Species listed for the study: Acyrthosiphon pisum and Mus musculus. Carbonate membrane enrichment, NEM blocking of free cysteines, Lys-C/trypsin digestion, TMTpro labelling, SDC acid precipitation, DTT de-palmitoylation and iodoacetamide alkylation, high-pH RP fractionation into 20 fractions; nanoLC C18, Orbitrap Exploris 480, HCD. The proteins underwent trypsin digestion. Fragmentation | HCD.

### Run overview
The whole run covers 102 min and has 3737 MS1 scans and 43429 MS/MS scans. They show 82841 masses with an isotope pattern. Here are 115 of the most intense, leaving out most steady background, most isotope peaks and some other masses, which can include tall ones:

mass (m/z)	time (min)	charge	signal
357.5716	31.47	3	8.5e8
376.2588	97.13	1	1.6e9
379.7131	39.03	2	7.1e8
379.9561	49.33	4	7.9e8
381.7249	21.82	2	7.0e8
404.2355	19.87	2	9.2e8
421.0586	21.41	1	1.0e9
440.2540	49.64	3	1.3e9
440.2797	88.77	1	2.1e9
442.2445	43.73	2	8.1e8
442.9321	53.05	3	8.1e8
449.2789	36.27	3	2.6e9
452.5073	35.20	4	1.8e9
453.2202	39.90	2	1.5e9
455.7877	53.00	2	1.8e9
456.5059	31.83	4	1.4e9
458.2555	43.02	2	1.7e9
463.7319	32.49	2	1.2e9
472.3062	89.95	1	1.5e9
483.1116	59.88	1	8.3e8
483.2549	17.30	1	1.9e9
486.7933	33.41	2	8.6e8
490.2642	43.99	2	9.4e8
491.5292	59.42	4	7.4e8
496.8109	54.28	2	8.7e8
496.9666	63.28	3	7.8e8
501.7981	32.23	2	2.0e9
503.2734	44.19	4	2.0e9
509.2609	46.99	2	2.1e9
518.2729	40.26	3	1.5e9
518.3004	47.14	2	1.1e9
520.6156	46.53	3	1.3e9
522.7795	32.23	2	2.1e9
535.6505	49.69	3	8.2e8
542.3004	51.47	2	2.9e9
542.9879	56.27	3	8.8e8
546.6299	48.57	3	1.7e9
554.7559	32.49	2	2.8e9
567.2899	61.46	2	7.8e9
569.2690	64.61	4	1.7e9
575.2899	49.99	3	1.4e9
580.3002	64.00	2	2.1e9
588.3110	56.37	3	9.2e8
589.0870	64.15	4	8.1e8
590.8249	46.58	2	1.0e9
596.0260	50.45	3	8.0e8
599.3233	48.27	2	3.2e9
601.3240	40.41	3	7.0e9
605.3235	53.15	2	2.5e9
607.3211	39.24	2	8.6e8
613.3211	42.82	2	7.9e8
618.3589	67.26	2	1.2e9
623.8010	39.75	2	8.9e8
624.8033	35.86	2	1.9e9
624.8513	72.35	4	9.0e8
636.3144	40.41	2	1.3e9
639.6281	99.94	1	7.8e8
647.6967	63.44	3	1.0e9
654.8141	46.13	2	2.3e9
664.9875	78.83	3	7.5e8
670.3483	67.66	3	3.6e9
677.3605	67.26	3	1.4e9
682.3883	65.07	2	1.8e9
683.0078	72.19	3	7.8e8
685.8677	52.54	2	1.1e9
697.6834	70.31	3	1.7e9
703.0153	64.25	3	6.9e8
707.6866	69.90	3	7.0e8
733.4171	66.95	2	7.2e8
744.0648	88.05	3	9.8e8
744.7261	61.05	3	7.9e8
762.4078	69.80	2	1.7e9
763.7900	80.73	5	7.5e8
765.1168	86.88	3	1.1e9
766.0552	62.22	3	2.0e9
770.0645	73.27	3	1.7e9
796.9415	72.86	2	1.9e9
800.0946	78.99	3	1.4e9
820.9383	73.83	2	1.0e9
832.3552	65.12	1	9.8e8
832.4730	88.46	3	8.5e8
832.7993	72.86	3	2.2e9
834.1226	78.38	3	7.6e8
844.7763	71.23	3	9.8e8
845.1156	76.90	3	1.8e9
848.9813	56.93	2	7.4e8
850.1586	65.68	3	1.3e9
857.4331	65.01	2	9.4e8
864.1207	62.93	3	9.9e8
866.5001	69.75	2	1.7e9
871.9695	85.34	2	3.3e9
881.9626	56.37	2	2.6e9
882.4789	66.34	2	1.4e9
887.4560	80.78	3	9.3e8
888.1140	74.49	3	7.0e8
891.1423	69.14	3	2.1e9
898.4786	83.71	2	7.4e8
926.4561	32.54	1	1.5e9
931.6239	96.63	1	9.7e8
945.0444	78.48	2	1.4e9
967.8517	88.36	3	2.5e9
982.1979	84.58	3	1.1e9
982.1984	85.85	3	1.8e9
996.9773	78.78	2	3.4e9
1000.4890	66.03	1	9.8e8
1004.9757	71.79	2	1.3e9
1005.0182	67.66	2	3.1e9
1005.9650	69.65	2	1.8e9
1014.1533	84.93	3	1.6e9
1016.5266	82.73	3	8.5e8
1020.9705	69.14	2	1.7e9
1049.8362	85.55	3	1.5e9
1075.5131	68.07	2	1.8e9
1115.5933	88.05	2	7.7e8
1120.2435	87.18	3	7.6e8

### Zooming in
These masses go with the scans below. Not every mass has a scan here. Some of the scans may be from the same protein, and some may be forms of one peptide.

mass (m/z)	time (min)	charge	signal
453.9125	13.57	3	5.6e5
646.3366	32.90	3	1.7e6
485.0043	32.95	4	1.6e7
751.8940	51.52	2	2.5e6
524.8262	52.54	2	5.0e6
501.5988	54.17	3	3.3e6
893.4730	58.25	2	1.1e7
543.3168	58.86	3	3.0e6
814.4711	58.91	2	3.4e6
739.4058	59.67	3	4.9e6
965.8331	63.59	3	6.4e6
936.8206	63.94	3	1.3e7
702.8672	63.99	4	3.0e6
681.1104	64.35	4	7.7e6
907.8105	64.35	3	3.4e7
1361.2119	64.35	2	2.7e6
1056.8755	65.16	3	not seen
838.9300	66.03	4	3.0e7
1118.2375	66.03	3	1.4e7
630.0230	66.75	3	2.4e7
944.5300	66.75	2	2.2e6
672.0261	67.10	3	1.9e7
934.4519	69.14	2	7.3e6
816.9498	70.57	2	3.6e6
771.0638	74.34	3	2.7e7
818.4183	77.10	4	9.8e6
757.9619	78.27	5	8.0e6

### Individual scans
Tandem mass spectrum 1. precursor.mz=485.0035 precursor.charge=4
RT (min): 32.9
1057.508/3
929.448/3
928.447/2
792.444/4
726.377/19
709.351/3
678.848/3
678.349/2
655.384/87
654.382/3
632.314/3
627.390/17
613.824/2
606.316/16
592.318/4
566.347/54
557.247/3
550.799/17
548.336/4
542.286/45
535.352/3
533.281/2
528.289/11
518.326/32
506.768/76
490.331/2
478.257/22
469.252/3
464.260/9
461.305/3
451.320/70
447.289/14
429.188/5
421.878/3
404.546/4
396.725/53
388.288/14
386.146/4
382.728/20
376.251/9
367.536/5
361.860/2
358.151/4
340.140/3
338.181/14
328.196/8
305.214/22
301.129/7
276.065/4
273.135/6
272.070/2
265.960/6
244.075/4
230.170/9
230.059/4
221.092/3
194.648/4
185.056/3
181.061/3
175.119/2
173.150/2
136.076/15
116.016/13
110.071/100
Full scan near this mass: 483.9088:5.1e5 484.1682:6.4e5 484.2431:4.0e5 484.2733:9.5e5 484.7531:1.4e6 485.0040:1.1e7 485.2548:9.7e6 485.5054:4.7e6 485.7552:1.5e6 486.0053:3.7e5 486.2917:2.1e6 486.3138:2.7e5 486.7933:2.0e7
Best match: [+304.2071]-AAAHHYGAQC[+57.0215]DK[+304.2071]
ID confidence: 0.99
Next best: -
From: NADH dehydrogenase [ubiquinone] 1 alpha subcomplex subunit 8 (Ndufa8, Q9DCJ5)
Labelled peaks:
H immonium: 110.071
Y immonium: 136.076
int YG: 221.092
int HY-CO: 273.135
int C[+57.0215]D: 276.065
int HY: 301.129
whole tag: 305.214
b4^2: 328.196
b7^3: 338.181
int HYG: 358.151
b8^3: 361.860
b1: 376.251
b5^2: 396.725
b9^3: 404.546
int HYGA: 429.188
b2: 447.289
y1: 451.320
b6-H2O^2: 469.252
b6^2: 478.257
a3: 490.331
b7^2: 506.768
b3: 518.326
b8-H2O^2: 533.281
b8^2: 542.286
y2-H2O: 548.336
y2: 566.347
b9^2: 606.316
a4: 627.390
b4: 655.384
y3-NH3: 709.351
y3: 726.377
b5: 792.444

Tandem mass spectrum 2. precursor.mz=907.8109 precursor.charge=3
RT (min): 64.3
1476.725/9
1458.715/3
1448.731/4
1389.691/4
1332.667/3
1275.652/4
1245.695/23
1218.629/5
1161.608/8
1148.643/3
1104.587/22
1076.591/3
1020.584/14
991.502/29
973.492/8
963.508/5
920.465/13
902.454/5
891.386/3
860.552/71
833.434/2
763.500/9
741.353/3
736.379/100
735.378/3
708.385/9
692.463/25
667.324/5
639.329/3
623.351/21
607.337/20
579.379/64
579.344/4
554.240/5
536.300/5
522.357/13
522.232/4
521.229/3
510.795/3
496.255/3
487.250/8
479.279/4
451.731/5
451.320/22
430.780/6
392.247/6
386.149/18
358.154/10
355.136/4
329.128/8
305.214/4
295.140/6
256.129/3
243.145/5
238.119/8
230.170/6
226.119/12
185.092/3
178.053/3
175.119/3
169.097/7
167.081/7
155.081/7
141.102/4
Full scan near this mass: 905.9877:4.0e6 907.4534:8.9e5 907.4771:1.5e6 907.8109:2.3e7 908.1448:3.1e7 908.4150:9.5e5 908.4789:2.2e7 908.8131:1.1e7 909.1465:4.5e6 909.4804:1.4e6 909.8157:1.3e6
Best match: [+304.2071]-SSGAEPSALGGGGGSPGAC[+57.0215]PALGAK[+304.2071]
ID confidence: 0.99
Next best: -
From: Reticulon-3 (Rtn3, Q9ES97)
Labelled peaks:
int PA-CO: 141.102
int PG: 155.081
int PS-H2O: 167.081
int PA: 169.097
int PS: 185.092
int PGA: 226.119
int PSA-H2O: 238.119
int PSA: 256.129
whole tag: 305.214
int AC[+57.0215]P: 329.128
int PGAC[+57.0215]: 386.149
b1: 392.247
y6^2: 430.780
y1: 451.320
b2: 479.279
y7^2: 510.795
y2: 522.357
b3: 536.300
int PGAC[+57.0215]PA: 554.240
a4: 579.344
y3: 579.379
b4: 607.337
y10^2: 623.351
y4: 692.463
a5: 708.385
b5: 736.379
y5: 763.500
b6: 833.434
y6: 860.552
b7-H2O: 902.454
b7: 920.465
a8: 963.508
b8-H2O: 973.492
b8: 991.502
y7: 1020.584
a9: 1076.591
b9: 1104.587
y9: 1148.643
b10: 1161.608
b11: 1218.629
y10: 1245.695
b12: 1275.652
b13: 1332.667
b14: 1389.691
a15: 1448.731
b15-H2O: 1458.715
b15: 1476.725

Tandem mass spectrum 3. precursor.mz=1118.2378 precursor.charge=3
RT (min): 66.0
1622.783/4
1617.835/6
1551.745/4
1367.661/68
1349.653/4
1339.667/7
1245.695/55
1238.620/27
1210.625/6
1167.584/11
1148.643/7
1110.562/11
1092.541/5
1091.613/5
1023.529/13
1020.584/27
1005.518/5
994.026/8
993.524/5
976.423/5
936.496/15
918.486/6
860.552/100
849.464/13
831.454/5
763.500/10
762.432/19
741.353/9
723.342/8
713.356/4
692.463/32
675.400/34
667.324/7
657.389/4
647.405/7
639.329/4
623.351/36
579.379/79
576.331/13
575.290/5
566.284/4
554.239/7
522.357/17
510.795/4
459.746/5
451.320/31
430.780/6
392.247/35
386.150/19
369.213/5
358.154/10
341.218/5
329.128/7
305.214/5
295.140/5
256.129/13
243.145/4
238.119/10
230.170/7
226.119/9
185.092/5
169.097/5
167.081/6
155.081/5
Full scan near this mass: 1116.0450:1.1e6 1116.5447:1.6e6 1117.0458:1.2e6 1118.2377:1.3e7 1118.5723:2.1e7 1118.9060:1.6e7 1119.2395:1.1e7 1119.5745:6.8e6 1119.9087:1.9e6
Relative to scan 2, the neutral mass is about 631.28 Da heavier. Recurring here: scan 2's y5, y6, y6^2, y7, y7^2, y9, y10 and y10^2. Moved by the same mass: scan 2's b2 to 1110.562 (b9 here), b3 to 1167.584 (b10 here), b4 to 1238.620 (b11 here), b5 to 1367.661 (b12 here), b7 to 1551.745 (b14 here).
Best match: [+304.2071]-SPSVSSSSSGAEPSALGGGGGSPGAC[+57.0215]PALGAK[+304.2071]
ID confidence: 0.99
Next best: -
From: Reticulon-3 (Rtn3, Q9ES97)
Labelled peaks:
int PG: 155.081
int PS-H2O: 167.081
int PA: 169.097
int PS: 185.092
int PGA: 226.119
int PSA-H2O: 238.119
int PSA: 256.129
whole tag: 305.214
int AC[+57.0215]P: 329.128
int PSAL: 369.213
int PGAC[+57.0215]: 386.150
b1: 392.247
y6^2: 430.780
y1: 451.320
y7^2: 510.795
y2: 522.357
int PGAC[+57.0215]PA: 554.239
b3: 576.331
y3: 579.379
y10^2: 623.351
a4: 647.405
b4-H2O: 657.389
b4: 675.400
y4: 692.463
b5: 762.432
y5: 763.500
b6-H2O: 831.454
b6: 849.464
y6: 860.552
b7-H2O: 918.486
b7: 936.496
y20^2: 993.524
y20^2 M+1: 994.026
b8-H2O: 1005.518
y7: 1020.584
b8: 1023.529
y8: 1091.613
b9-H2O: 1092.541
b9: 1110.562
y9: 1148.643
b10: 1167.584
a11: 1210.625
b11: 1238.620
y10: 1245.695
a12: 1339.667
b12-H2O: 1349.653
b12: 1367.661
b14: 1551.745
y16: 1617.835
b15: 1622.783

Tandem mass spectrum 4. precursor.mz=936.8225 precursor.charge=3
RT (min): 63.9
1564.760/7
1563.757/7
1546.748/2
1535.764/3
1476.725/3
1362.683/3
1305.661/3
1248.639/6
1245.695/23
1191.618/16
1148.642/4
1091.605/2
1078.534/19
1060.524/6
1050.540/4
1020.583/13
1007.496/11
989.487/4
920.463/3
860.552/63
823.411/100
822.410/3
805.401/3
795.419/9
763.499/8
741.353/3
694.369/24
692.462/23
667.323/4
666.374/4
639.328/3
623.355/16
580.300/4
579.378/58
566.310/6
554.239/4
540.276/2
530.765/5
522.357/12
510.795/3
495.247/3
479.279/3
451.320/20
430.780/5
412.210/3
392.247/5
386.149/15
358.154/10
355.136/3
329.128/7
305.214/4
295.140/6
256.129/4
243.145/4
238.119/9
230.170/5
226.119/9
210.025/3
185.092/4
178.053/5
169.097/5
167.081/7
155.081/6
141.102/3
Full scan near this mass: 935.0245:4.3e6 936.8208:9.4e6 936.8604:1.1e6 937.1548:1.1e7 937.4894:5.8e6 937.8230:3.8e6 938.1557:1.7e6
Compared with scan 2, this peptide measures about 87.03 Da heavier. Shared peaks include that scan's y5, y6, y6^2, y7, y7^2, y9, y10 and y10^2. Moved by the same mass: scan 2's b4 to 694.369 (b5 here), b5 to 823.411 (b6 here), b6 to 920.463 (b7 here), b7 to 1007.496 (b8 here), b8 to 1078.534 (b9 here).
Best match: [+304.2071]-SSSGAEPSALGGGGGSPGAC[+57.0215]PALGAK[+304.2071]
ID confidence: 0.99
Next best: -
From: Reticulon-3 (Rtn3, Q9ES97)
Labelled peaks:
int PA-CO: 141.102
int PG: 155.081
int PS-H2O: 167.081
int PA: 169.097
int PS: 185.092
int PGA: 226.119
int PSA-H2O: 238.119
int PSA: 256.129
whole tag: 305.214
int AC[+57.0215]P: 329.128
int PGAC[+57.0215]: 386.149
b1: 392.247
y6^2: 430.780
y1: 451.320
b2: 479.279
y7^2: 510.795
y2: 522.357
int PGAC[+57.0215]PA: 554.239
b3: 566.310
y3: 579.378
y10^2: 623.355
a5: 666.374
y4: 692.462
b5: 694.369
y5: 763.499
a6: 795.419
b6-H2O: 805.401
b6: 823.411
y6: 860.552
b7: 920.463
b8-H2O: 989.487
b8: 1007.496
y7: 1020.583
a9: 1050.540
b9-H2O: 1060.524
b9: 1078.534
y9: 1148.642
b10: 1191.618
y10: 1245.695
b11: 1248.639
b12: 1305.661
b13: 1362.683
b15: 1476.725
a16: 1535.764
b16: 1563.757
b16 M+1: 1564.760

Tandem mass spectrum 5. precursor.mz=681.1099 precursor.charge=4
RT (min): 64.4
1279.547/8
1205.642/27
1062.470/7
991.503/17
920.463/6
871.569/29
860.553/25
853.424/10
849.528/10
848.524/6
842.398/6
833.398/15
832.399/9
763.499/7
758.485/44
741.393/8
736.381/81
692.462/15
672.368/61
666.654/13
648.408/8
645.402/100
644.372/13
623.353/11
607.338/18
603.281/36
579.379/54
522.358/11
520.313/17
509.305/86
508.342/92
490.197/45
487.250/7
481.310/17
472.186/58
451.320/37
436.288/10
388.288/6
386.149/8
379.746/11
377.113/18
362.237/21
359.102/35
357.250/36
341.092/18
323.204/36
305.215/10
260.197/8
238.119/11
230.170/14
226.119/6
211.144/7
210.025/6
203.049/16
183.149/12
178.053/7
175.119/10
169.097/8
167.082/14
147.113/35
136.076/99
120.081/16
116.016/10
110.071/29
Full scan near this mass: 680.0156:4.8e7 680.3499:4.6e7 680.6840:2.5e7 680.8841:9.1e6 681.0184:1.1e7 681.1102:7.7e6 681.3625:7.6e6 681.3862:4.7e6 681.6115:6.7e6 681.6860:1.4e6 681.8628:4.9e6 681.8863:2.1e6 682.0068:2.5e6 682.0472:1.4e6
The same neutral mass as scan 2, in a different charge state and at about the same time. Recurring here: scan 2's b8, y1, y2, y3, y4, y5, y6 and y10^2.
Best match: [+304.2071]-SSGAEPSALGGGGGSPGAC[+57.0215]PALGAK[+304.2071]
ID confidence: 0.90
Next best: -
From: Reticulon-3 (Rtn3, Q9ES97)
Labelled peaks:
whole tag: 305.215
y1: 451.320
y2: 522.358
y3: 579.379
b4: 607.338
y10^2: 623.353
y4: 692.462
b5: 736.381
y5: 763.499
y6: 860.553
b7: 920.463
b8: 991.503

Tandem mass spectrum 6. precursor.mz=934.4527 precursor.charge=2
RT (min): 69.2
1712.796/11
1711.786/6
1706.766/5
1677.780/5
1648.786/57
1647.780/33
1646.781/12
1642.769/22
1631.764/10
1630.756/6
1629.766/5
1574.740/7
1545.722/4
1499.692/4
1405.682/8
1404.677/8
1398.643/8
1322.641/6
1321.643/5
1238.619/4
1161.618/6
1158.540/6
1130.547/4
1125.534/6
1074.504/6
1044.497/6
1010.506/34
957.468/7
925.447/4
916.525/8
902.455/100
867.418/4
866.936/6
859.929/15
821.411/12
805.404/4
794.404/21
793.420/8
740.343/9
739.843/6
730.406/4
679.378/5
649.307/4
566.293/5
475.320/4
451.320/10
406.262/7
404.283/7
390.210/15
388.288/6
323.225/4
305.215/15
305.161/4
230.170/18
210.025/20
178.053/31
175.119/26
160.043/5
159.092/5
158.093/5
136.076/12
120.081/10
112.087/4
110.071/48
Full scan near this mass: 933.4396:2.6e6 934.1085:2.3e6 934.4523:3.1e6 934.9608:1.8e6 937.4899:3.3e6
Best match: [+304.2071]-TC[+57.0215]LDYSNM[+15.9949]QLFR
ID confidence: 0.99
Next best: -
From: NADH dehydrogenase [ubiquinone] 1 alpha subcomplex subunit 8 (Ndufa8, Q9DCJ5)
Labelled peaks:
R-NH3 immonium: 112.087
F immonium: 120.081
Y immonium: 136.076
y1-NH3: 158.093
y1: 175.119
y2-NH3: 305.161
whole tag: 305.215
b1: 406.262
b2: 566.293
b3: 679.378
b4: 794.404
parent-CH4SO^2: 902.455
parent-H2O^2: 925.447
b5: 957.468
y8-CH4SO: 1010.506
b6: 1044.497
y8: 1074.504
y9-CH4SO: 1125.534
a7: 1130.547
b7: 1158.540
y10-CH4SO: 1238.619
y11-CH4SO: 1398.643

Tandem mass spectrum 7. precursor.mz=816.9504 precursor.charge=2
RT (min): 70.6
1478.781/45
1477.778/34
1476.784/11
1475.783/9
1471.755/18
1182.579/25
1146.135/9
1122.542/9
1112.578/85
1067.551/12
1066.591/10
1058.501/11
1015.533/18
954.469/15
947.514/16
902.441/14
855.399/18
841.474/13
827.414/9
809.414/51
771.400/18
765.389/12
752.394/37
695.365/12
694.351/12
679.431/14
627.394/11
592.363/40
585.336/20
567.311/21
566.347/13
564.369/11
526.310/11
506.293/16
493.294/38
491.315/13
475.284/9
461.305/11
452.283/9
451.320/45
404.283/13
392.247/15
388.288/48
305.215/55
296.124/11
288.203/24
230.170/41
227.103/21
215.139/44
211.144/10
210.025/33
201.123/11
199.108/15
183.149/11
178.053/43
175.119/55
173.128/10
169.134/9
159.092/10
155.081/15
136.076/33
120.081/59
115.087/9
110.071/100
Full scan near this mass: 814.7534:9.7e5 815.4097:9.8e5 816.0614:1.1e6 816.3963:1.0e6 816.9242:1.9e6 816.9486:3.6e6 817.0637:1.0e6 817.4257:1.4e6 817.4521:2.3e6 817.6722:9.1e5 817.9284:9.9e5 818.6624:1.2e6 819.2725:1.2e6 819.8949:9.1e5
Best match: [+304.2071]-FDQC[+57.0215]VLDK[+304.2071]
ID confidence: 0.99
Next best: -
From: NADH dehydrogenase [ubiquinone] 1 alpha subcomplex subunit 8 (Ndufa8, Q9DCJ5)
Labelled peaks:
F immonium: 120.081
whole tag: 305.215
y1: 451.320
b1: 452.283
y2: 566.347
b2: 567.311
y3: 679.431
b3: 695.365
b4: 855.399
b5: 954.469
y6: 1066.591
b6: 1067.551
b7: 1182.579
Looks chimeric with: [+304.2071]-STVC[+57.0215]GPESFTPDHK[+304.2071]PLMGEAPELR (4+), giving y1 175.119, y2 288.203, b2 493.294, y5 585.336, b3 592.363, b4 752.394, y7 771.400, b5 809.414, y8 902.441, y10 1112.578, b8 1122.542

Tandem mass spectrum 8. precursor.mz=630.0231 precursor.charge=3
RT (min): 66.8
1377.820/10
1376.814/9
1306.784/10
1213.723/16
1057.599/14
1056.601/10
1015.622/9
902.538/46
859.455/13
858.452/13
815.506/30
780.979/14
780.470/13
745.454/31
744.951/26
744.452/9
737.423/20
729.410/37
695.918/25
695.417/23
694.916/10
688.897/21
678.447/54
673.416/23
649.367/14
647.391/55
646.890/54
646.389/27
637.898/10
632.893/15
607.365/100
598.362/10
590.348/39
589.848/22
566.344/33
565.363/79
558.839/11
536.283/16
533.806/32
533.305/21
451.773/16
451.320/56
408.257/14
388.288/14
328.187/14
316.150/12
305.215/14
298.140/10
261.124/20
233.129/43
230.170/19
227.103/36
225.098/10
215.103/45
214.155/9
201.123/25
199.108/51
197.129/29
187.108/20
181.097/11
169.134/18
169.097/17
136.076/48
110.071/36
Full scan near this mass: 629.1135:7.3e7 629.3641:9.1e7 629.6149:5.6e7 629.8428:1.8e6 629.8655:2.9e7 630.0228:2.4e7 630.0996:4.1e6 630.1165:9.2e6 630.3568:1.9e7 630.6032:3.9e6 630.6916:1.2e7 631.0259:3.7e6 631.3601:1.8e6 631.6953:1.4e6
Best match: VDLSPYPTISHINK[+304.2071]
ID confidence: 0.99
Next best: -
From: Maleylacetoacetate isomerase (Gstz1, Q9WVL0)
Labelled peaks:
H immonium: 110.071
Y immonium: 136.076
int PT-H2O: 181.097
a2: 187.108
int PT: 199.108
int LS: 201.123
b2: 215.103
int SH: 225.098
int PY-CO: 233.129
int PY: 261.124
int DLS-H2O: 298.140
whole tag: 305.215
int DLS: 316.150
b3: 328.187
y4^2: 408.257
y1: 451.320
y5^2: 451.773
int PTISH: 536.283
y7^2: 558.839
y2: 565.363
y8-H2O^2: 598.362
y8^2: 607.365
int PTISHI: 649.367
y3: 678.447
y9^2: 688.897
y10^2: 737.423
y4: 815.506
y5: 902.538
y6: 1015.622
y8: 1213.723

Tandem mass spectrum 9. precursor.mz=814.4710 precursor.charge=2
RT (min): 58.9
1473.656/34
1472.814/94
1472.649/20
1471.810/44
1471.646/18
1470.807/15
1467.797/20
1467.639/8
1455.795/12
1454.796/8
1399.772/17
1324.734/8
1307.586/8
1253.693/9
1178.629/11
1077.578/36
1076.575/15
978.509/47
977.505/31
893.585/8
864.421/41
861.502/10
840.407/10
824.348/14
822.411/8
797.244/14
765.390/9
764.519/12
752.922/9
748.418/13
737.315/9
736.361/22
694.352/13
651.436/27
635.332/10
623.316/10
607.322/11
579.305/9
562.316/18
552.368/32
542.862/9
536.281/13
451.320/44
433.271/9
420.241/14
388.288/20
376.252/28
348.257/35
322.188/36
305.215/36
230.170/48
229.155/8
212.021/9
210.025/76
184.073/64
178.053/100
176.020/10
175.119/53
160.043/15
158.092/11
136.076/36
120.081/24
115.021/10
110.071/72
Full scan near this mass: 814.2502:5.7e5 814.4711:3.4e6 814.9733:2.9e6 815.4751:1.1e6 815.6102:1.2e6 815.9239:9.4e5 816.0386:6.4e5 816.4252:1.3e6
Best match: [+304.2071]-AC[+57.0215]AEQIVTK[+304.2071]
ID confidence: 0.99
Next best: -
From: Rho guanine nucleotide exchange factor 12 (Arhgef12, Q8R4H2)
Labelled peaks:
whole tag: 305.215
a1: 348.257
b1: 376.252
y1: 451.320
b2: 536.281
y2: 552.368
b3: 607.322
y3: 651.436
b4: 736.361
y4: 764.519
b5: 864.421
b6: 977.505
b7: 1076.575

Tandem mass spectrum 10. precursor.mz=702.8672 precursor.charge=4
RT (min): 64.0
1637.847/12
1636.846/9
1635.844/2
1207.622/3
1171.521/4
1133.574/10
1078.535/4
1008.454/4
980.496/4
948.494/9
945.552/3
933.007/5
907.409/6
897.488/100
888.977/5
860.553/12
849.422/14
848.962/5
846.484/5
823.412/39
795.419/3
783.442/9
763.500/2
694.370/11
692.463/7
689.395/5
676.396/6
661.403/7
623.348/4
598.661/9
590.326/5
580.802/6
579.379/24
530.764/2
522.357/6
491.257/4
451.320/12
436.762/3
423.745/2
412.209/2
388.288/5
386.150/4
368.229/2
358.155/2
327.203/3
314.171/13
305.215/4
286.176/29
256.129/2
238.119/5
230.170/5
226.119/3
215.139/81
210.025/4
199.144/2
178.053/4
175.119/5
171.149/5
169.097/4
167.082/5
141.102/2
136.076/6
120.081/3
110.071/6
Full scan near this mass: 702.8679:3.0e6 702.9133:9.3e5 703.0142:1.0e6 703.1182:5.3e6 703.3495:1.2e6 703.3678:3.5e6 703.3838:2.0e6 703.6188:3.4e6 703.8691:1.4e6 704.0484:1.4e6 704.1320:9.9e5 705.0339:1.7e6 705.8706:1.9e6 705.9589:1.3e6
Same neutral mass as scan 4, in a different charge state and at about the same time. The peaks in common include scan 4's b9, y1, y2, y3, y4, y5, y6 and y10^2.
Best match: [+304.2071]-SSSGAEPSALGGGGGSPGAC[+57.0215]PALGAK[+304.2071]
ID confidence: 0.90
Next best: -
From: Reticulon-3 (Rtn3, Q9ES97)
Labelled peaks:
int PGA: 226.119
int PSA-H2O: 238.119
int PSA: 256.129
whole tag: 305.215
int PGAC[+57.0215]: 386.150
y1: 451.320
y2: 522.357
y3: 579.379
y10^2: 623.348
y4: 692.463
b5: 694.370
y5: 763.500
a6: 795.419
b6: 823.412
y6: 860.553
b9: 1078.535

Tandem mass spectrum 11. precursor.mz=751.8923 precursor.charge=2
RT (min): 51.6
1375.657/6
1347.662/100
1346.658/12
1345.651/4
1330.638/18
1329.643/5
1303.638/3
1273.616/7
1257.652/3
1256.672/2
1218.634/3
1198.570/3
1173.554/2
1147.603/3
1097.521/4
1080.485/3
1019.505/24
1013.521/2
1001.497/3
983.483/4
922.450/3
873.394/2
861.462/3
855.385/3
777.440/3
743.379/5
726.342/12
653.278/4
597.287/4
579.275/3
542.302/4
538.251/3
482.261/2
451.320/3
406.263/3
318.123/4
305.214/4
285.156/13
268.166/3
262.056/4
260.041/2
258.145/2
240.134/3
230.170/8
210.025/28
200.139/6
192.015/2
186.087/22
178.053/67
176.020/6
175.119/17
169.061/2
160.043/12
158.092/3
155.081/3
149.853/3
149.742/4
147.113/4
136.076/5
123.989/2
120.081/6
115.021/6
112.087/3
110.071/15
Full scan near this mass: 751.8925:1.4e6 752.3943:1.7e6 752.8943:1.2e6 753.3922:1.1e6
Best match: TNK[+304.2071]EFMLC[+57.0215]R
ID confidence: 0.80
Next best: -
From: NADH dehydrogenase [ubiquinone] 1 alpha subcomplex subunit 8 (Ndufa8, Q9DCJ5), if the peptide is right
Labelled peaks:
R-NH3 immonium: 112.087
F immonium: 120.081
y1-NH3: 158.092
y1: 175.119
whole tag: 305.214
y2-NH3: 318.123
y4: 579.275
y5: 726.342
parent-NH3^2: 743.379
b4: 777.440
y6: 855.385

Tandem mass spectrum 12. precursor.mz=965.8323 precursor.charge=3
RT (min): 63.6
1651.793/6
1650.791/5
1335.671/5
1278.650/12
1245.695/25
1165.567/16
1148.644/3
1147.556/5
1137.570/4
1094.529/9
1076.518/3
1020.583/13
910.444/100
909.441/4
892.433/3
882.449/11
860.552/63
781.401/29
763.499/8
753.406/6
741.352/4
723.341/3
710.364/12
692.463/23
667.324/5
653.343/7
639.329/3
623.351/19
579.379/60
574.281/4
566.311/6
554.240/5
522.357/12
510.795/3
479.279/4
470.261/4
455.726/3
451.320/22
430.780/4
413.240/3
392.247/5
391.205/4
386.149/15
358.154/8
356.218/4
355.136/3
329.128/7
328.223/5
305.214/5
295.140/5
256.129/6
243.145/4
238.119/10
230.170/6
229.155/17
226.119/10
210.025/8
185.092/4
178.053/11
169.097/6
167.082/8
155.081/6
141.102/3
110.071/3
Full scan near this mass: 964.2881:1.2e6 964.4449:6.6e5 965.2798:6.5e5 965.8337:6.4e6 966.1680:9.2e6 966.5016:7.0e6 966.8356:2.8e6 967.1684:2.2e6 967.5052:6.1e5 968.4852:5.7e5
Against scan 4, this peptide measures about 87.03 Da heavier. Recurring here: that scan's y5, y6, y6^2, y7, y7^2, y9, y10 and y10^2. Shifted by that mass: scan 4's b5 to 781.401 (b6 here), b6 to 910.444 (b7 here), b8 to 1094.529 (b9 here), b9 to 1165.567 (b10 here), b10 to 1278.650 (b11 here).
Best match: [+304.2071]-SSSSGAEPSALGGGGGSPGAC[+57.0215]PALGAK[+304.2071]
ID confidence: 0.99
Next best: -
From: Reticulon-3 (Rtn3, Q9ES97)
Labelled peaks:
int PA-CO: 141.102
int PG: 155.081
int PS-H2O: 167.082
int PA: 169.097
int PS: 185.092
int PGA: 226.119
int PSA-H2O: 238.119
int PSA: 256.129
whole tag: 305.214
int AC[+57.0215]P: 329.128
int PGAC[+57.0215]: 386.149
b1: 392.247
y6^2: 430.780
y1: 451.320
b2: 479.279
y7^2: 510.795
y2: 522.357
int PGAC[+57.0215]PA: 554.240
b3: 566.311
y3: 579.379
y10^2: 623.351
b4: 653.343
y4: 692.463
b5: 710.364
a6: 753.406
y5: 763.499
b6: 781.401
y6: 860.552
a7: 882.449
b7-H2O: 892.433
b7: 910.444
y7: 1020.583
b9-H2O: 1076.518
b9: 1094.529
a10: 1137.570
b10-H2O: 1147.556
y9: 1148.644
b10: 1165.567
y10: 1245.695
b11: 1278.650
b12: 1335.671
b17: 1650.791
b17 M+1: 1651.793

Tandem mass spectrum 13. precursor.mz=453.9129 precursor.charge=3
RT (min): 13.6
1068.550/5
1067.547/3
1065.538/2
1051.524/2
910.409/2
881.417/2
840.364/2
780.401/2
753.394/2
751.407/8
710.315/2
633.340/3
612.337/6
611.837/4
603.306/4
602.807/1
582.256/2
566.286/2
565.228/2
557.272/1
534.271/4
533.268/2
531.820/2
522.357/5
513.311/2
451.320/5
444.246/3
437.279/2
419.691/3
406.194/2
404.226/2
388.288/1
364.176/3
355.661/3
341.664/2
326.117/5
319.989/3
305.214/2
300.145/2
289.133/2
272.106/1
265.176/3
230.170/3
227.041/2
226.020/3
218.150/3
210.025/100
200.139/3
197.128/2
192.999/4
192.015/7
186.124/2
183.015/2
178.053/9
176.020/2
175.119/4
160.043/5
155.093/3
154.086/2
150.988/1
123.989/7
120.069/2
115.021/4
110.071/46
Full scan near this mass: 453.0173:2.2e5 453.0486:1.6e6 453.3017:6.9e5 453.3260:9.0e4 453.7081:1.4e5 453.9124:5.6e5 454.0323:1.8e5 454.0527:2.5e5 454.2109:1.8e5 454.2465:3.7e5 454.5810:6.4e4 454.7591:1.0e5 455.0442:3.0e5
Best match: HC[+57.0215]RQQQAK[+304.2071]
ID confidence: 0.90
Next best: -
From: NADH dehydrogenase [ubiquinone] 1 alpha subcomplex subunit 8 (Ndufa8, Q9DCJ5)
Labelled peaks:
H immonium: 110.071
whole tag: 305.214
b5^2: 355.661
b6^2: 419.691
y1: 451.320
y2: 522.357
y6^2: 531.820
b4-NH3: 565.228
b4: 582.256
y7^2: 611.837
y7^2 M+1: 612.337
b5: 710.315

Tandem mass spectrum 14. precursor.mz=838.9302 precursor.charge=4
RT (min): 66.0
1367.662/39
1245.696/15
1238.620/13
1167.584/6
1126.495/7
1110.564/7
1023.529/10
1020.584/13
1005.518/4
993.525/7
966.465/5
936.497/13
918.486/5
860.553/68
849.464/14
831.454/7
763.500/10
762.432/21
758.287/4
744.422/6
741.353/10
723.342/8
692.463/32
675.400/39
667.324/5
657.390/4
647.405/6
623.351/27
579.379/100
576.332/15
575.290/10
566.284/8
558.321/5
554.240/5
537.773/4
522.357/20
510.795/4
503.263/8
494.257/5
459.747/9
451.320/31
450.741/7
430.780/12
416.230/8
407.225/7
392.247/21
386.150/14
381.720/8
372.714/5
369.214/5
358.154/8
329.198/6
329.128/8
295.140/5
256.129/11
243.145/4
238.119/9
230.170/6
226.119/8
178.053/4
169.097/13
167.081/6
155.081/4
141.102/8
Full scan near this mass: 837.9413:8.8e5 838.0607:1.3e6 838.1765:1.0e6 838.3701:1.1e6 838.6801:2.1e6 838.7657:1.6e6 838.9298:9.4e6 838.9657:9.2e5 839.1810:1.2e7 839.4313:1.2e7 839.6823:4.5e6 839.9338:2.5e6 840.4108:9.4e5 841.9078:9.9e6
The same neutral mass as scan 3, in a different charge state and at about the same time. Recurring here: scan 3's y5, y6, y6^2, y7, y7^2, y10, y10^2 and y20^2.
Best match: [+304.2071]-SPSVSSSSSGAEPSALGGGGGSPGAC[+57.0215]PALGAK[+304.2071]
ID confidence: 0.99
Next best: -
From: Reticulon-3 (Rtn3, Q9ES97)
Labelled peaks:
int PA-CO: 141.102
int PG: 155.081
int PA: 169.097
int PGA: 226.119
int PSA-H2O: 238.119
int PSA: 256.129
int AC[+57.0215]P: 329.128
int PSAL: 369.214
int PGAC[+57.0215]: 386.150
b1: 392.247
y6^2: 430.780
y1: 451.320
y7^2: 510.795
y2: 522.357
int PGAC[+57.0215]PA: 554.240
b3-H2O: 558.321
b3: 576.332
y3: 579.379
y10^2: 623.351
a4: 647.405
b4-H2O: 657.390
b4: 675.400
y4: 692.463
b5-H2O: 744.422
b5: 762.432
y5: 763.500
b6-H2O: 831.454
b6: 849.464
y6: 860.553
b7-H2O: 918.486
b7: 936.497
y20^2: 993.525
b8-H2O: 1005.518
y7: 1020.584
b8: 1023.529
b9: 1110.564
b10: 1167.584
b11: 1238.620
y10: 1245.696
b12: 1367.662

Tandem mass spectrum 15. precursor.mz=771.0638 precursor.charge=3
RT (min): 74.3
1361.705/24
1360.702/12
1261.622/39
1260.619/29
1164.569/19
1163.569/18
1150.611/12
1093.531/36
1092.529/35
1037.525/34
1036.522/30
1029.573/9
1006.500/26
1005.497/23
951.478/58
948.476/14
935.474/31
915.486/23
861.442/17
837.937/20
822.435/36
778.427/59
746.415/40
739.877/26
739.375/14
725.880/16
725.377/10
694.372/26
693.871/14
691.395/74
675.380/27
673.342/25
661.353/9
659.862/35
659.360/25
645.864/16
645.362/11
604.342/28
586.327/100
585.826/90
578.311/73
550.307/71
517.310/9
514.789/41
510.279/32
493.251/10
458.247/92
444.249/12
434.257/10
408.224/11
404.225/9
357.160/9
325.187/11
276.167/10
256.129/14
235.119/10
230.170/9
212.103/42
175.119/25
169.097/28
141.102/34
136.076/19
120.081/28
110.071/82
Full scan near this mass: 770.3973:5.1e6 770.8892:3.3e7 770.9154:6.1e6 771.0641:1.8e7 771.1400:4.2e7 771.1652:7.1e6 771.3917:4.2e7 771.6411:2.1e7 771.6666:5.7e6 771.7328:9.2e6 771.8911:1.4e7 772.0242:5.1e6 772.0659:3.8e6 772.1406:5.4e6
Best match: [+304.2071]-ASDIMEPNLTYVYPHTR
ID confidence: 0.99
Next best: -
From: H(+)/Cl(-) exchange transporter 6 (Clcn6, O35454)
Labelled peaks:
H immonium: 110.071
Y immonium: 136.076
y1: 175.119
y2: 276.167
int PNL: 325.187
y4-NH3: 493.251
y4: 510.279
b3: 578.311
y5: 673.342
b4: 691.395
b5: 822.435
y7: 935.474
b6: 951.478
y8: 1036.522
y8 M+1: 1037.525
y11: 1360.702
Looks chimeric with: [+304.2071]-LSSGEHIAAFC[+57.0215]LTEPASGSDAASIQTR (4+), giving y3 404.225, y4 517.310, y5 604.342, y6 675.380, y7 746.415, b5 778.427, y8 861.442, b6 915.486, y9 948.476, y10 1005.497, y11 1092.529, y12 1163.569, y13 1260.619

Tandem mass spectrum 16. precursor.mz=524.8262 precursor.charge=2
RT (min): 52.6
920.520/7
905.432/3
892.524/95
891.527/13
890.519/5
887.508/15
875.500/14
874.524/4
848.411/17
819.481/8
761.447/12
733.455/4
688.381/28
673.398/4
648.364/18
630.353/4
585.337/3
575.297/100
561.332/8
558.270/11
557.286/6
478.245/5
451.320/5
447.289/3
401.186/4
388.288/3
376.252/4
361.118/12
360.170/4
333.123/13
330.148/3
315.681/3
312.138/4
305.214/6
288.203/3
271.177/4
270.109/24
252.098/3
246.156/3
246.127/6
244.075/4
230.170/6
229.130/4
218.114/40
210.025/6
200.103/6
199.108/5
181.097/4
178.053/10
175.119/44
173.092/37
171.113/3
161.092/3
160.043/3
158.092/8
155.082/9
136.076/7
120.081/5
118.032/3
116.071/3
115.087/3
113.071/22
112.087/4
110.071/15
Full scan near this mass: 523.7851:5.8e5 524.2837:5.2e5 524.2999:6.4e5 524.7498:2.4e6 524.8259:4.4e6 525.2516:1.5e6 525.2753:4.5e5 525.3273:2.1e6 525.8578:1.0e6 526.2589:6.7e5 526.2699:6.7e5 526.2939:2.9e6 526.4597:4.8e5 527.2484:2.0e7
Best match: [+304.2071]-AANSLLR
ID confidence: 0.99
Next best: -
From: Guanine nucleotide-binding protein-like 1 (Gnl1, P36916)
Labelled peaks:
R-NH3 immonium: 112.087
y1-NH3: 158.092
y1: 175.119
y2-NH3: 271.177
y2: 288.203
whole tag: 305.214
b1: 376.252
b2: 447.289
b3: 561.332
y5-NH3: 585.337
b4-H2O: 630.353
b4: 648.364
y6: 673.398
a5: 733.455
b5: 761.447
b6: 874.524

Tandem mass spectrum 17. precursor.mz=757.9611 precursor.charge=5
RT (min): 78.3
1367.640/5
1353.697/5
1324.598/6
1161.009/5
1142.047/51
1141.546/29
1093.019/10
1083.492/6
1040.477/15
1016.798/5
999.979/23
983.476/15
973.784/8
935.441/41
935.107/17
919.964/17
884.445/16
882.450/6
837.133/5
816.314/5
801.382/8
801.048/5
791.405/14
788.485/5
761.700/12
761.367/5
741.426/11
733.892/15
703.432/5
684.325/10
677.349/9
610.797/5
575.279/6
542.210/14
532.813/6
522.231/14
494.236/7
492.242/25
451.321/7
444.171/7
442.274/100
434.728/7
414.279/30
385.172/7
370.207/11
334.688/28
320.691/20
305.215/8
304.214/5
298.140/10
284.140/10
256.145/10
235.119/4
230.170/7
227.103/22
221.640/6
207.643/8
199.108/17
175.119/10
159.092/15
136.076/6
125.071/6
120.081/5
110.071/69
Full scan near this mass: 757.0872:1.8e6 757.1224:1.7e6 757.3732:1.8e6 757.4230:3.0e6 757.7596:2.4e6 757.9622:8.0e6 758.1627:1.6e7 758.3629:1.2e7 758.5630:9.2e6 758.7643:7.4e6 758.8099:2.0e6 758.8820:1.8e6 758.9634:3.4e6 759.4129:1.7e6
Best match: [+304.2071]-HPEAEDPSAEHPWC[+57.0215]AWDIC[+57.0215]EAWAEK[+304.2071]R
ID confidence: 0.99
Next best: -
From: Guanine nucleotide-binding protein-like 1 (Gnl1, P36916)
Labelled peaks:
H immonium: 110.071
W immonium: 159.092
y1: 175.119
int PE-CO: 199.108
b1^2: 221.640
int PE: 227.103
int HP: 235.119
int PW-CO: 256.145
int PW: 284.140
int PEA: 298.140
y2^2: 304.214
whole tag: 305.215
b3^2: 334.688
b4^2: 370.207
int PSAE: 385.172
a1: 414.279
b5^2: 434.728
b1: 442.274
int PWC[+57.0215]: 444.171
b6^2: 492.242
int PSAEH: 522.231
y6^2: 532.813
int PEAED: 542.210
b8-H2O^2: 575.279
b9-H2O^2: 610.797
y8^2: 677.349
b10^2: 684.325
y9^2: 733.892
y15^3: 761.367
y15^3 M+1: 761.700
y10^2: 791.405
b12^2: 801.382
int PWC[+57.0215]AWD: 816.314
y11^2: 884.445
y12^2: 919.964
y20^3: 935.107
y20^3 M+1: 935.441
b6: 983.476
y13^2: 999.979
y14^2: 1093.019
y15^2: 1141.546
y15^2 M+1: 1142.047
y8: 1353.697
b10: 1367.640

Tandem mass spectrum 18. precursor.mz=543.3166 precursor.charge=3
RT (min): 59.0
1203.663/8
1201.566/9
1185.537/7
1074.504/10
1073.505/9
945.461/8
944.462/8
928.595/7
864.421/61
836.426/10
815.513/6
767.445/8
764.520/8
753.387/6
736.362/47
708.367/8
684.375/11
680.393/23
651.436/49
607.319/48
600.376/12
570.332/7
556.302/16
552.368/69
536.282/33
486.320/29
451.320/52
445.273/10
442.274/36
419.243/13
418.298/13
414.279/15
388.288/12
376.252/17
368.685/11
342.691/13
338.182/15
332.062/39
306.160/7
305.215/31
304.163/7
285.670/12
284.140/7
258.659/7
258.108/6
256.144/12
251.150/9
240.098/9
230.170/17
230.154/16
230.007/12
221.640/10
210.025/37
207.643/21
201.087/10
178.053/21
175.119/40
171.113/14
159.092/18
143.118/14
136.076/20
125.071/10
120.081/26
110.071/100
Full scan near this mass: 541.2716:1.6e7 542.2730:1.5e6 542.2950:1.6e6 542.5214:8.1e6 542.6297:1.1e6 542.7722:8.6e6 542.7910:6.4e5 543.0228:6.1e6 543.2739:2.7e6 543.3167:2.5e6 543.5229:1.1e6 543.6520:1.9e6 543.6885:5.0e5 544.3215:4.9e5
Same neutral mass as scan 9, at another charge and at about the same time. Recurring here: scan 9's b2, b3, b4, b5, y1, y2, y3 and y4.
Best match: [+304.2071]-AC[+57.0215]AEQIVTK[+304.2071]
ID confidence: 0.99
Next best: -
From: Rho guanine nucleotide exchange factor 12 (Arhgef12, Q8R4H2)
Labelled peaks:
whole tag: 305.215
b1: 376.252
y1: 451.320
b2: 536.282
y2: 552.368
b3: 607.319
y3: 651.436
a4: 708.367
b4: 736.362
y4: 764.520
a5: 836.426
b5: 864.421

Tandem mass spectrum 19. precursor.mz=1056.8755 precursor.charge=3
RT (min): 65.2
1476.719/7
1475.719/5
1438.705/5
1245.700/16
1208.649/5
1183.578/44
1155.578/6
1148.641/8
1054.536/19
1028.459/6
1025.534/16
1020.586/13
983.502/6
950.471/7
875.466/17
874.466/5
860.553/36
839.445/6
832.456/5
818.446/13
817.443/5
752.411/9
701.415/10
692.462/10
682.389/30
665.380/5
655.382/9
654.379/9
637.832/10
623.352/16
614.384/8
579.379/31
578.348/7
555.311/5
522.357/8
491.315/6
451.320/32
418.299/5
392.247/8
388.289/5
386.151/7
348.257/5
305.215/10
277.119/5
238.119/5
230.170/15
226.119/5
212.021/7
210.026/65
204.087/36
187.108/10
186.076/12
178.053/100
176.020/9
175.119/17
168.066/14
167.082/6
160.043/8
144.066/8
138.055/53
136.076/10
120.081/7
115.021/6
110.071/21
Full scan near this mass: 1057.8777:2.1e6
Against scan 3, this peptide measures about 184.09 Da lighter. Recurring here: scan 3's y2, y3, y4, y6, y7, y9, y10 and y10^2. Moved by the same mass: scan 3's b4 to 491.315 (b2 here), b5 to 578.348 (b3 here), b6 to 665.380 (b4 here), b7 to 752.411 (b5 here), b8 to 839.445 (b6 here).
Best match: [+304.2071]-SVSSSSSGAEPSALGGGGGSPGAC[+57.0215]PALGAK[+304.2071]
ID confidence: 0.99
Next best: -
From: Reticulon-3 (Rtn3, Q9ES97)
Labelled peaks:
int PGA: 226.119
whole tag: 305.215
int PGAC[+57.0215]: 386.151
b1: 392.247
y1: 451.320
b2: 491.315
y2: 522.357
b3: 578.348
y3: 579.379
y10^2: 623.352
b4: 665.380
y4: 692.462
b5: 752.411
b6: 839.445
y6: 860.553
b8: 983.502
y7: 1020.586
b9: 1054.536
y9: 1148.641
a10: 1155.578
b10: 1183.578
y10: 1245.700
b13: 1438.705

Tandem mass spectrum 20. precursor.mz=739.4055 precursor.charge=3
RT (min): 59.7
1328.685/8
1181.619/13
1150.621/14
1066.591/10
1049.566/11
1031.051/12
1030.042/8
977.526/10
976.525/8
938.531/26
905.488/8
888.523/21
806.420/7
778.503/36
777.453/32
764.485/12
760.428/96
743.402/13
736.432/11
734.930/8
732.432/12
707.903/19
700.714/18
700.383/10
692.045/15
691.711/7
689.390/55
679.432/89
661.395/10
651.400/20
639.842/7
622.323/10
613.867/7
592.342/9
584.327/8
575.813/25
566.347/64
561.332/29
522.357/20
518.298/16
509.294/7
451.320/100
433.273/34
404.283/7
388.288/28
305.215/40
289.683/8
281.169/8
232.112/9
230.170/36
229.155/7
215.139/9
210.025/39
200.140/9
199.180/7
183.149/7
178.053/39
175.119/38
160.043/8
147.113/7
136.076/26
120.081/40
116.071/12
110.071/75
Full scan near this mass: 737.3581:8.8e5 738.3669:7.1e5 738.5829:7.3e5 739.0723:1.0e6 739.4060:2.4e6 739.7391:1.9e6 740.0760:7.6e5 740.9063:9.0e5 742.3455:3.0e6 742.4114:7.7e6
Compared with scan 7, this peptide measures about 583.31 Da heavier. Recurring here: that scan's y1, y2, y3 and y6. Shifted by that mass: scan 7's b2 to 1150.621 (b7 here).
Best match: QQQAK[+304.2071]FDQC[+57.0215]VLDK[+304.2071]
ID confidence: 0.99
Next best: -
From: NADH dehydrogenase [ubiquinone] 1 alpha subcomplex subunit 8 (Ndufa8, Q9DCJ5)
Labelled peaks:
F immonium: 120.081
whole tag: 305.215
y1: 451.320
b6-H2O^2: 509.294
b6^2: 518.298
y2: 566.347
b7^2: 575.813
b8^2: 639.842
y3: 679.432
y4: 778.503
b5: 888.523
y5: 938.531
y6-NH3: 1049.566
y6: 1066.591
b7: 1150.621
y7: 1181.619
y8: 1328.685

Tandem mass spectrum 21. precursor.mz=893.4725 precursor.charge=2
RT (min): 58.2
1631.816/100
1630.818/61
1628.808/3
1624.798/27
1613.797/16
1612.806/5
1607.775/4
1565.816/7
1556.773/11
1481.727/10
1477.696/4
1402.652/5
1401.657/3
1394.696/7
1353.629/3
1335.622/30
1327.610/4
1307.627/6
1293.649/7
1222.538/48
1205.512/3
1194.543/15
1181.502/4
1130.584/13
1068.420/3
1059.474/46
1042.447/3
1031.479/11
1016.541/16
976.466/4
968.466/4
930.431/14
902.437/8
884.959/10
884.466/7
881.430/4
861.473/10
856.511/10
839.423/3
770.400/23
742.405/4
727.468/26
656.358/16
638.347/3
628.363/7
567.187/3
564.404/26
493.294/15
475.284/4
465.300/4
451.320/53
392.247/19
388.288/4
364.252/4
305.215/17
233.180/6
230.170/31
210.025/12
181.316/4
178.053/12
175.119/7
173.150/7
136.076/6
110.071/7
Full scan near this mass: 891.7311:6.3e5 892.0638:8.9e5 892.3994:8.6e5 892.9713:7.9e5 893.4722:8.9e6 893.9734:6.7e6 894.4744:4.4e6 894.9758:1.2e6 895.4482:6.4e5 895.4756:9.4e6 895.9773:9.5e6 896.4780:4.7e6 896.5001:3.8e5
Best match: [+304.2071]-STYNC[+57.0215]EYIK[+304.2071]
ID confidence: 0.99
Next best: -
From: GPI-linked NAD(P)(+)--arginine ADP-ribosyltransferase 1 (Art1, Q60935)
Labelled peaks:
Y immonium: 136.076
whole tag: 305.215
a1: 364.252
b1: 392.247
y1: 451.320
a2: 465.300
b2-H2O: 475.284
b2: 493.294
y2: 564.404
int YNC[+57.0215]E: 567.187
a3: 628.363
b3-H2O: 638.347
b3: 656.358
y3: 727.468
a4: 742.405
b4: 770.400
y4: 856.511
parent-H2O^2: 884.466
parent-NH3^2: 884.959
a5: 902.437
b5: 930.431
y5: 1016.541
a6: 1031.479
b6-NH3: 1042.447
b6: 1059.474
y6: 1130.584
a7: 1194.543
b7-NH3: 1205.512
b7: 1222.538
y7: 1293.649
a8: 1307.627
b8: 1335.622
y8: 1394.696

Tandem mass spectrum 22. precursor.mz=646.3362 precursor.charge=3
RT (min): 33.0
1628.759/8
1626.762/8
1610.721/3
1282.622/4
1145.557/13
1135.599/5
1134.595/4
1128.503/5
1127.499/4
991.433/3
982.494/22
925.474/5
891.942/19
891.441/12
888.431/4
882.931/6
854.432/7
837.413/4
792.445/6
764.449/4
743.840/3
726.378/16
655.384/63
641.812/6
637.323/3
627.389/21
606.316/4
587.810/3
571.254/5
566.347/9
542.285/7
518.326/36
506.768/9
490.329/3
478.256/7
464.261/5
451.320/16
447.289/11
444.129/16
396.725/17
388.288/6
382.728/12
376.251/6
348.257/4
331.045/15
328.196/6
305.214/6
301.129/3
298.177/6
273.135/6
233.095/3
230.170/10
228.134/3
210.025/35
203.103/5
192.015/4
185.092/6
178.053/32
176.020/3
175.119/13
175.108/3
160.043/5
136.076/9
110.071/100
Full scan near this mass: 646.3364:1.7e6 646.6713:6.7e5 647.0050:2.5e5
The same neutral mass as scan 1, at another charge and at about the same time. The peaks in common include that scan's b5^2, b6^2, b7^2, b8^2, b9^2, y1, y2 and y3.
Best match: [+304.2071]-AAAHHYGAQC[+57.0215]DK[+304.2071]
ID confidence: 0.99
Next best: -
From: NADH dehydrogenase [ubiquinone] 1 alpha subcomplex subunit 8 (Ndufa8, Q9DCJ5)
Labelled peaks:
H immonium: 110.071
Y immonium: 136.076
int HY-CO: 273.135
int HY: 301.129
whole tag: 305.214
b4^2: 328.196
a1: 348.257
b1: 376.251
b5^2: 396.725
b2: 447.289
y1: 451.320
b6^2: 478.256
a3: 490.329
b7^2: 506.768
b3: 518.326
b8^2: 542.285
y2: 566.347
b9^2: 606.316
a4: 627.389
y8^2: 641.812
b4: 655.384
y3: 726.378
b11^2: 743.840
a5: 764.449
b5: 792.445
y4-NH3: 837.413
y4: 854.432
y5: 925.474
y6: 982.494
y7: 1145.557
y8: 1282.622

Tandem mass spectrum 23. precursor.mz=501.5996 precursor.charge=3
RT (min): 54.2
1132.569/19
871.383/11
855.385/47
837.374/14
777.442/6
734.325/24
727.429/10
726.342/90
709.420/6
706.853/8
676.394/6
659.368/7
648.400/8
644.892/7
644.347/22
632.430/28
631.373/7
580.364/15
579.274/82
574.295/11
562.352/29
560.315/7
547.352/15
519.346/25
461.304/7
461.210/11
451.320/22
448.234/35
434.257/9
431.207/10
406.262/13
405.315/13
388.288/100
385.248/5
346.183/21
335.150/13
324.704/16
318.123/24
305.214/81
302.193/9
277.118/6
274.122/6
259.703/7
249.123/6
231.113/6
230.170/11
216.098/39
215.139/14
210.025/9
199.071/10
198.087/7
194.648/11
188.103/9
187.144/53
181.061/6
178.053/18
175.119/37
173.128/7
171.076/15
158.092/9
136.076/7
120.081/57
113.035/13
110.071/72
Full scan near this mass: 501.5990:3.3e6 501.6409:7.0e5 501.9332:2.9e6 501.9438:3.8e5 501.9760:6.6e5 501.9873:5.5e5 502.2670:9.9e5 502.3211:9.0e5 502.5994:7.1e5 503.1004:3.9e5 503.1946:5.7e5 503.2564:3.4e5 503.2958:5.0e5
Best match: TNK[+304.2071]EFMLC[+57.0215]R
ID confidence: 0.99
Next best: -
From: NADH dehydrogenase [ubiquinone] 1 alpha subcomplex subunit 8 (Ndufa8, Q9DCJ5)
Labelled peaks:
F immonium: 120.081
y1-NH3: 158.092
y1: 175.119
a2: 188.103
b2-H2O: 198.087
b2-NH3: 199.071
b2: 216.098
int EF-CO: 249.123
int LC[+57.0215]: 274.122
int EF: 277.118
whole tag: 305.214
y2-NH3: 318.123
b3^2: 324.704
y2: 335.150
y3-NH3: 431.207
y3: 448.234
int NK[+304.2071]: 547.352
int K[+304.2071]E: 562.352
y4: 579.274
b3-NH3: 631.373
y7^2: 644.347
b3: 648.400
int NK[+304.2071]E: 676.394
int K[+304.2071]EF: 709.420
y5: 726.342
b4: 777.442
y6-H2O: 837.374
y6: 855.385

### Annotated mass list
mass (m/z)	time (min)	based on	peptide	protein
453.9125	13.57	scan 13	HC[+57.0215]RQQQAK[+304.2071]	Ndufa8
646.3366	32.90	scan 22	[+304.2071]-AAAHHYGAQC[+57.0215]DK[+304.2071]	Ndufa8
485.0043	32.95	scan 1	[+304.2071]-AAAHHYGAQC[+57.0215]DK[+304.2071]	Ndufa8
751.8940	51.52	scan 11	TNK[+304.2071]EFMLC[+57.0215]R (uncertain)	Ndufa8, if the peptide is right
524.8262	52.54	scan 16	[+304.2071]-AANSLLR	Gnl1
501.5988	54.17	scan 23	TNK[+304.2071]EFMLC[+57.0215]R	Ndufa8
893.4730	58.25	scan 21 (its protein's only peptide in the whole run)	[+304.2071]-STYNC[+57.0215]EYIK[+304.2071]	Art1 (rests on one peptide)
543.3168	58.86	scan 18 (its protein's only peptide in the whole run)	[+304.2071]-AC[+57.0215]AEQIVTK[+304.2071]	Arhgef12 (rests on one peptide)
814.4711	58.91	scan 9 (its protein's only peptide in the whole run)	[+304.2071]-AC[+57.0215]AEQIVTK[+304.2071]	Arhgef12 (rests on one peptide)
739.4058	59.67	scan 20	QQQAK[+304.2071]FDQC[+57.0215]VLDK[+304.2071]	Ndufa8
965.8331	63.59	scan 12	[+304.2071]-SSSSGAEPSALGGGGGSPGAC[+57.0215]PALGAK[+304.2071]	Rtn3
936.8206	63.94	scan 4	[+304.2071]-SSSGAEPSALGGGGGSPGAC[+57.0215]PALGAK[+304.2071]	Rtn3
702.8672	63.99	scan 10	[+304.2071]-SSSGAEPSALGGGGGSPGAC[+57.0215]PALGAK[+304.2071]	Rtn3
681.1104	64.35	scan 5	[+304.2071]-SSGAEPSALGGGGGSPGAC[+57.0215]PALGAK[+304.2071]	Rtn3
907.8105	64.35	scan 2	[+304.2071]-SSGAEPSALGGGGGSPGAC[+57.0215]PALGAK[+304.2071]	Rtn3
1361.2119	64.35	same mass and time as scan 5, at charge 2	[+304.2071]-SSGAEPSALGGGGGSPGAC[+57.0215]PALGAK[+304.2071]	Rtn3
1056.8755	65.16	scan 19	[+304.2071]-SVSSSSSGAEPSALGGGGGSPGAC[+57.0215]PALGAK[+304.2071]	Rtn3
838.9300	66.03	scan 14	[+304.2071]-SPSVSSSSSGAEPSALGGGGGSPGAC[+57.0215]PALGAK[+304.2071]	Rtn3
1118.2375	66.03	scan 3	[+304.2071]-SPSVSSSSSGAEPSALGGGGGSPGAC[+57.0215]PALGAK[+304.2071]	Rtn3
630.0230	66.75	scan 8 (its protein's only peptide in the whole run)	VDLSPYPTISHINK[+304.2071]	Gstz1 (rests on one peptide)
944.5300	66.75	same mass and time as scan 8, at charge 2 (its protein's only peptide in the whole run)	VDLSPYPTISHINK[+304.2071]	Gstz1 (rests on one peptide)
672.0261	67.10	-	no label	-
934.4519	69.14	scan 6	[+304.2071]-TC[+57.0215]LDYSNM[+15.9949]QLFR	Ndufa8
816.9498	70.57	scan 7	[+304.2071]-FDQC[+57.0215]VLDK[+304.2071]	Ndufa8
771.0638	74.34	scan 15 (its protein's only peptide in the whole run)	[+304.2071]-ASDIMEPNLTYVYPHTR	Clcn6 (rests on one peptide)
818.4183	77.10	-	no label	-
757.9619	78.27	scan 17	[+304.2071]-HPEAEDPSAEHPWC[+57.0215]AWDIC[+57.0215]EAWAEK[+304.2071]R	Gnl1

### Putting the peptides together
- Scans 1, 6, 7, 13, 20, 22 and 23: 6 peptides of NADH dehydrogenase [ubiquinone] 1 alpha subcomplex subunit 8 (Ndufa8, Q9DCJ5). These scans cover residues 27-47 and 87-114 of its 172 residues. Scan 11 may belong here too.
- Scans 2, 3, 4, 5, 10, 12, 14 and 19: 5 peptides of Reticulon-3 (Rtn3, Q9ES97). These scans cover residues 10-41 of its 964 residues.
- Scans 16 and 17: 2 peptides of Guanine nucleotide-binding protein-like 1 (Gnl1, P36916). These scans cover residues 461-486 and 501-507 of its 607 residues.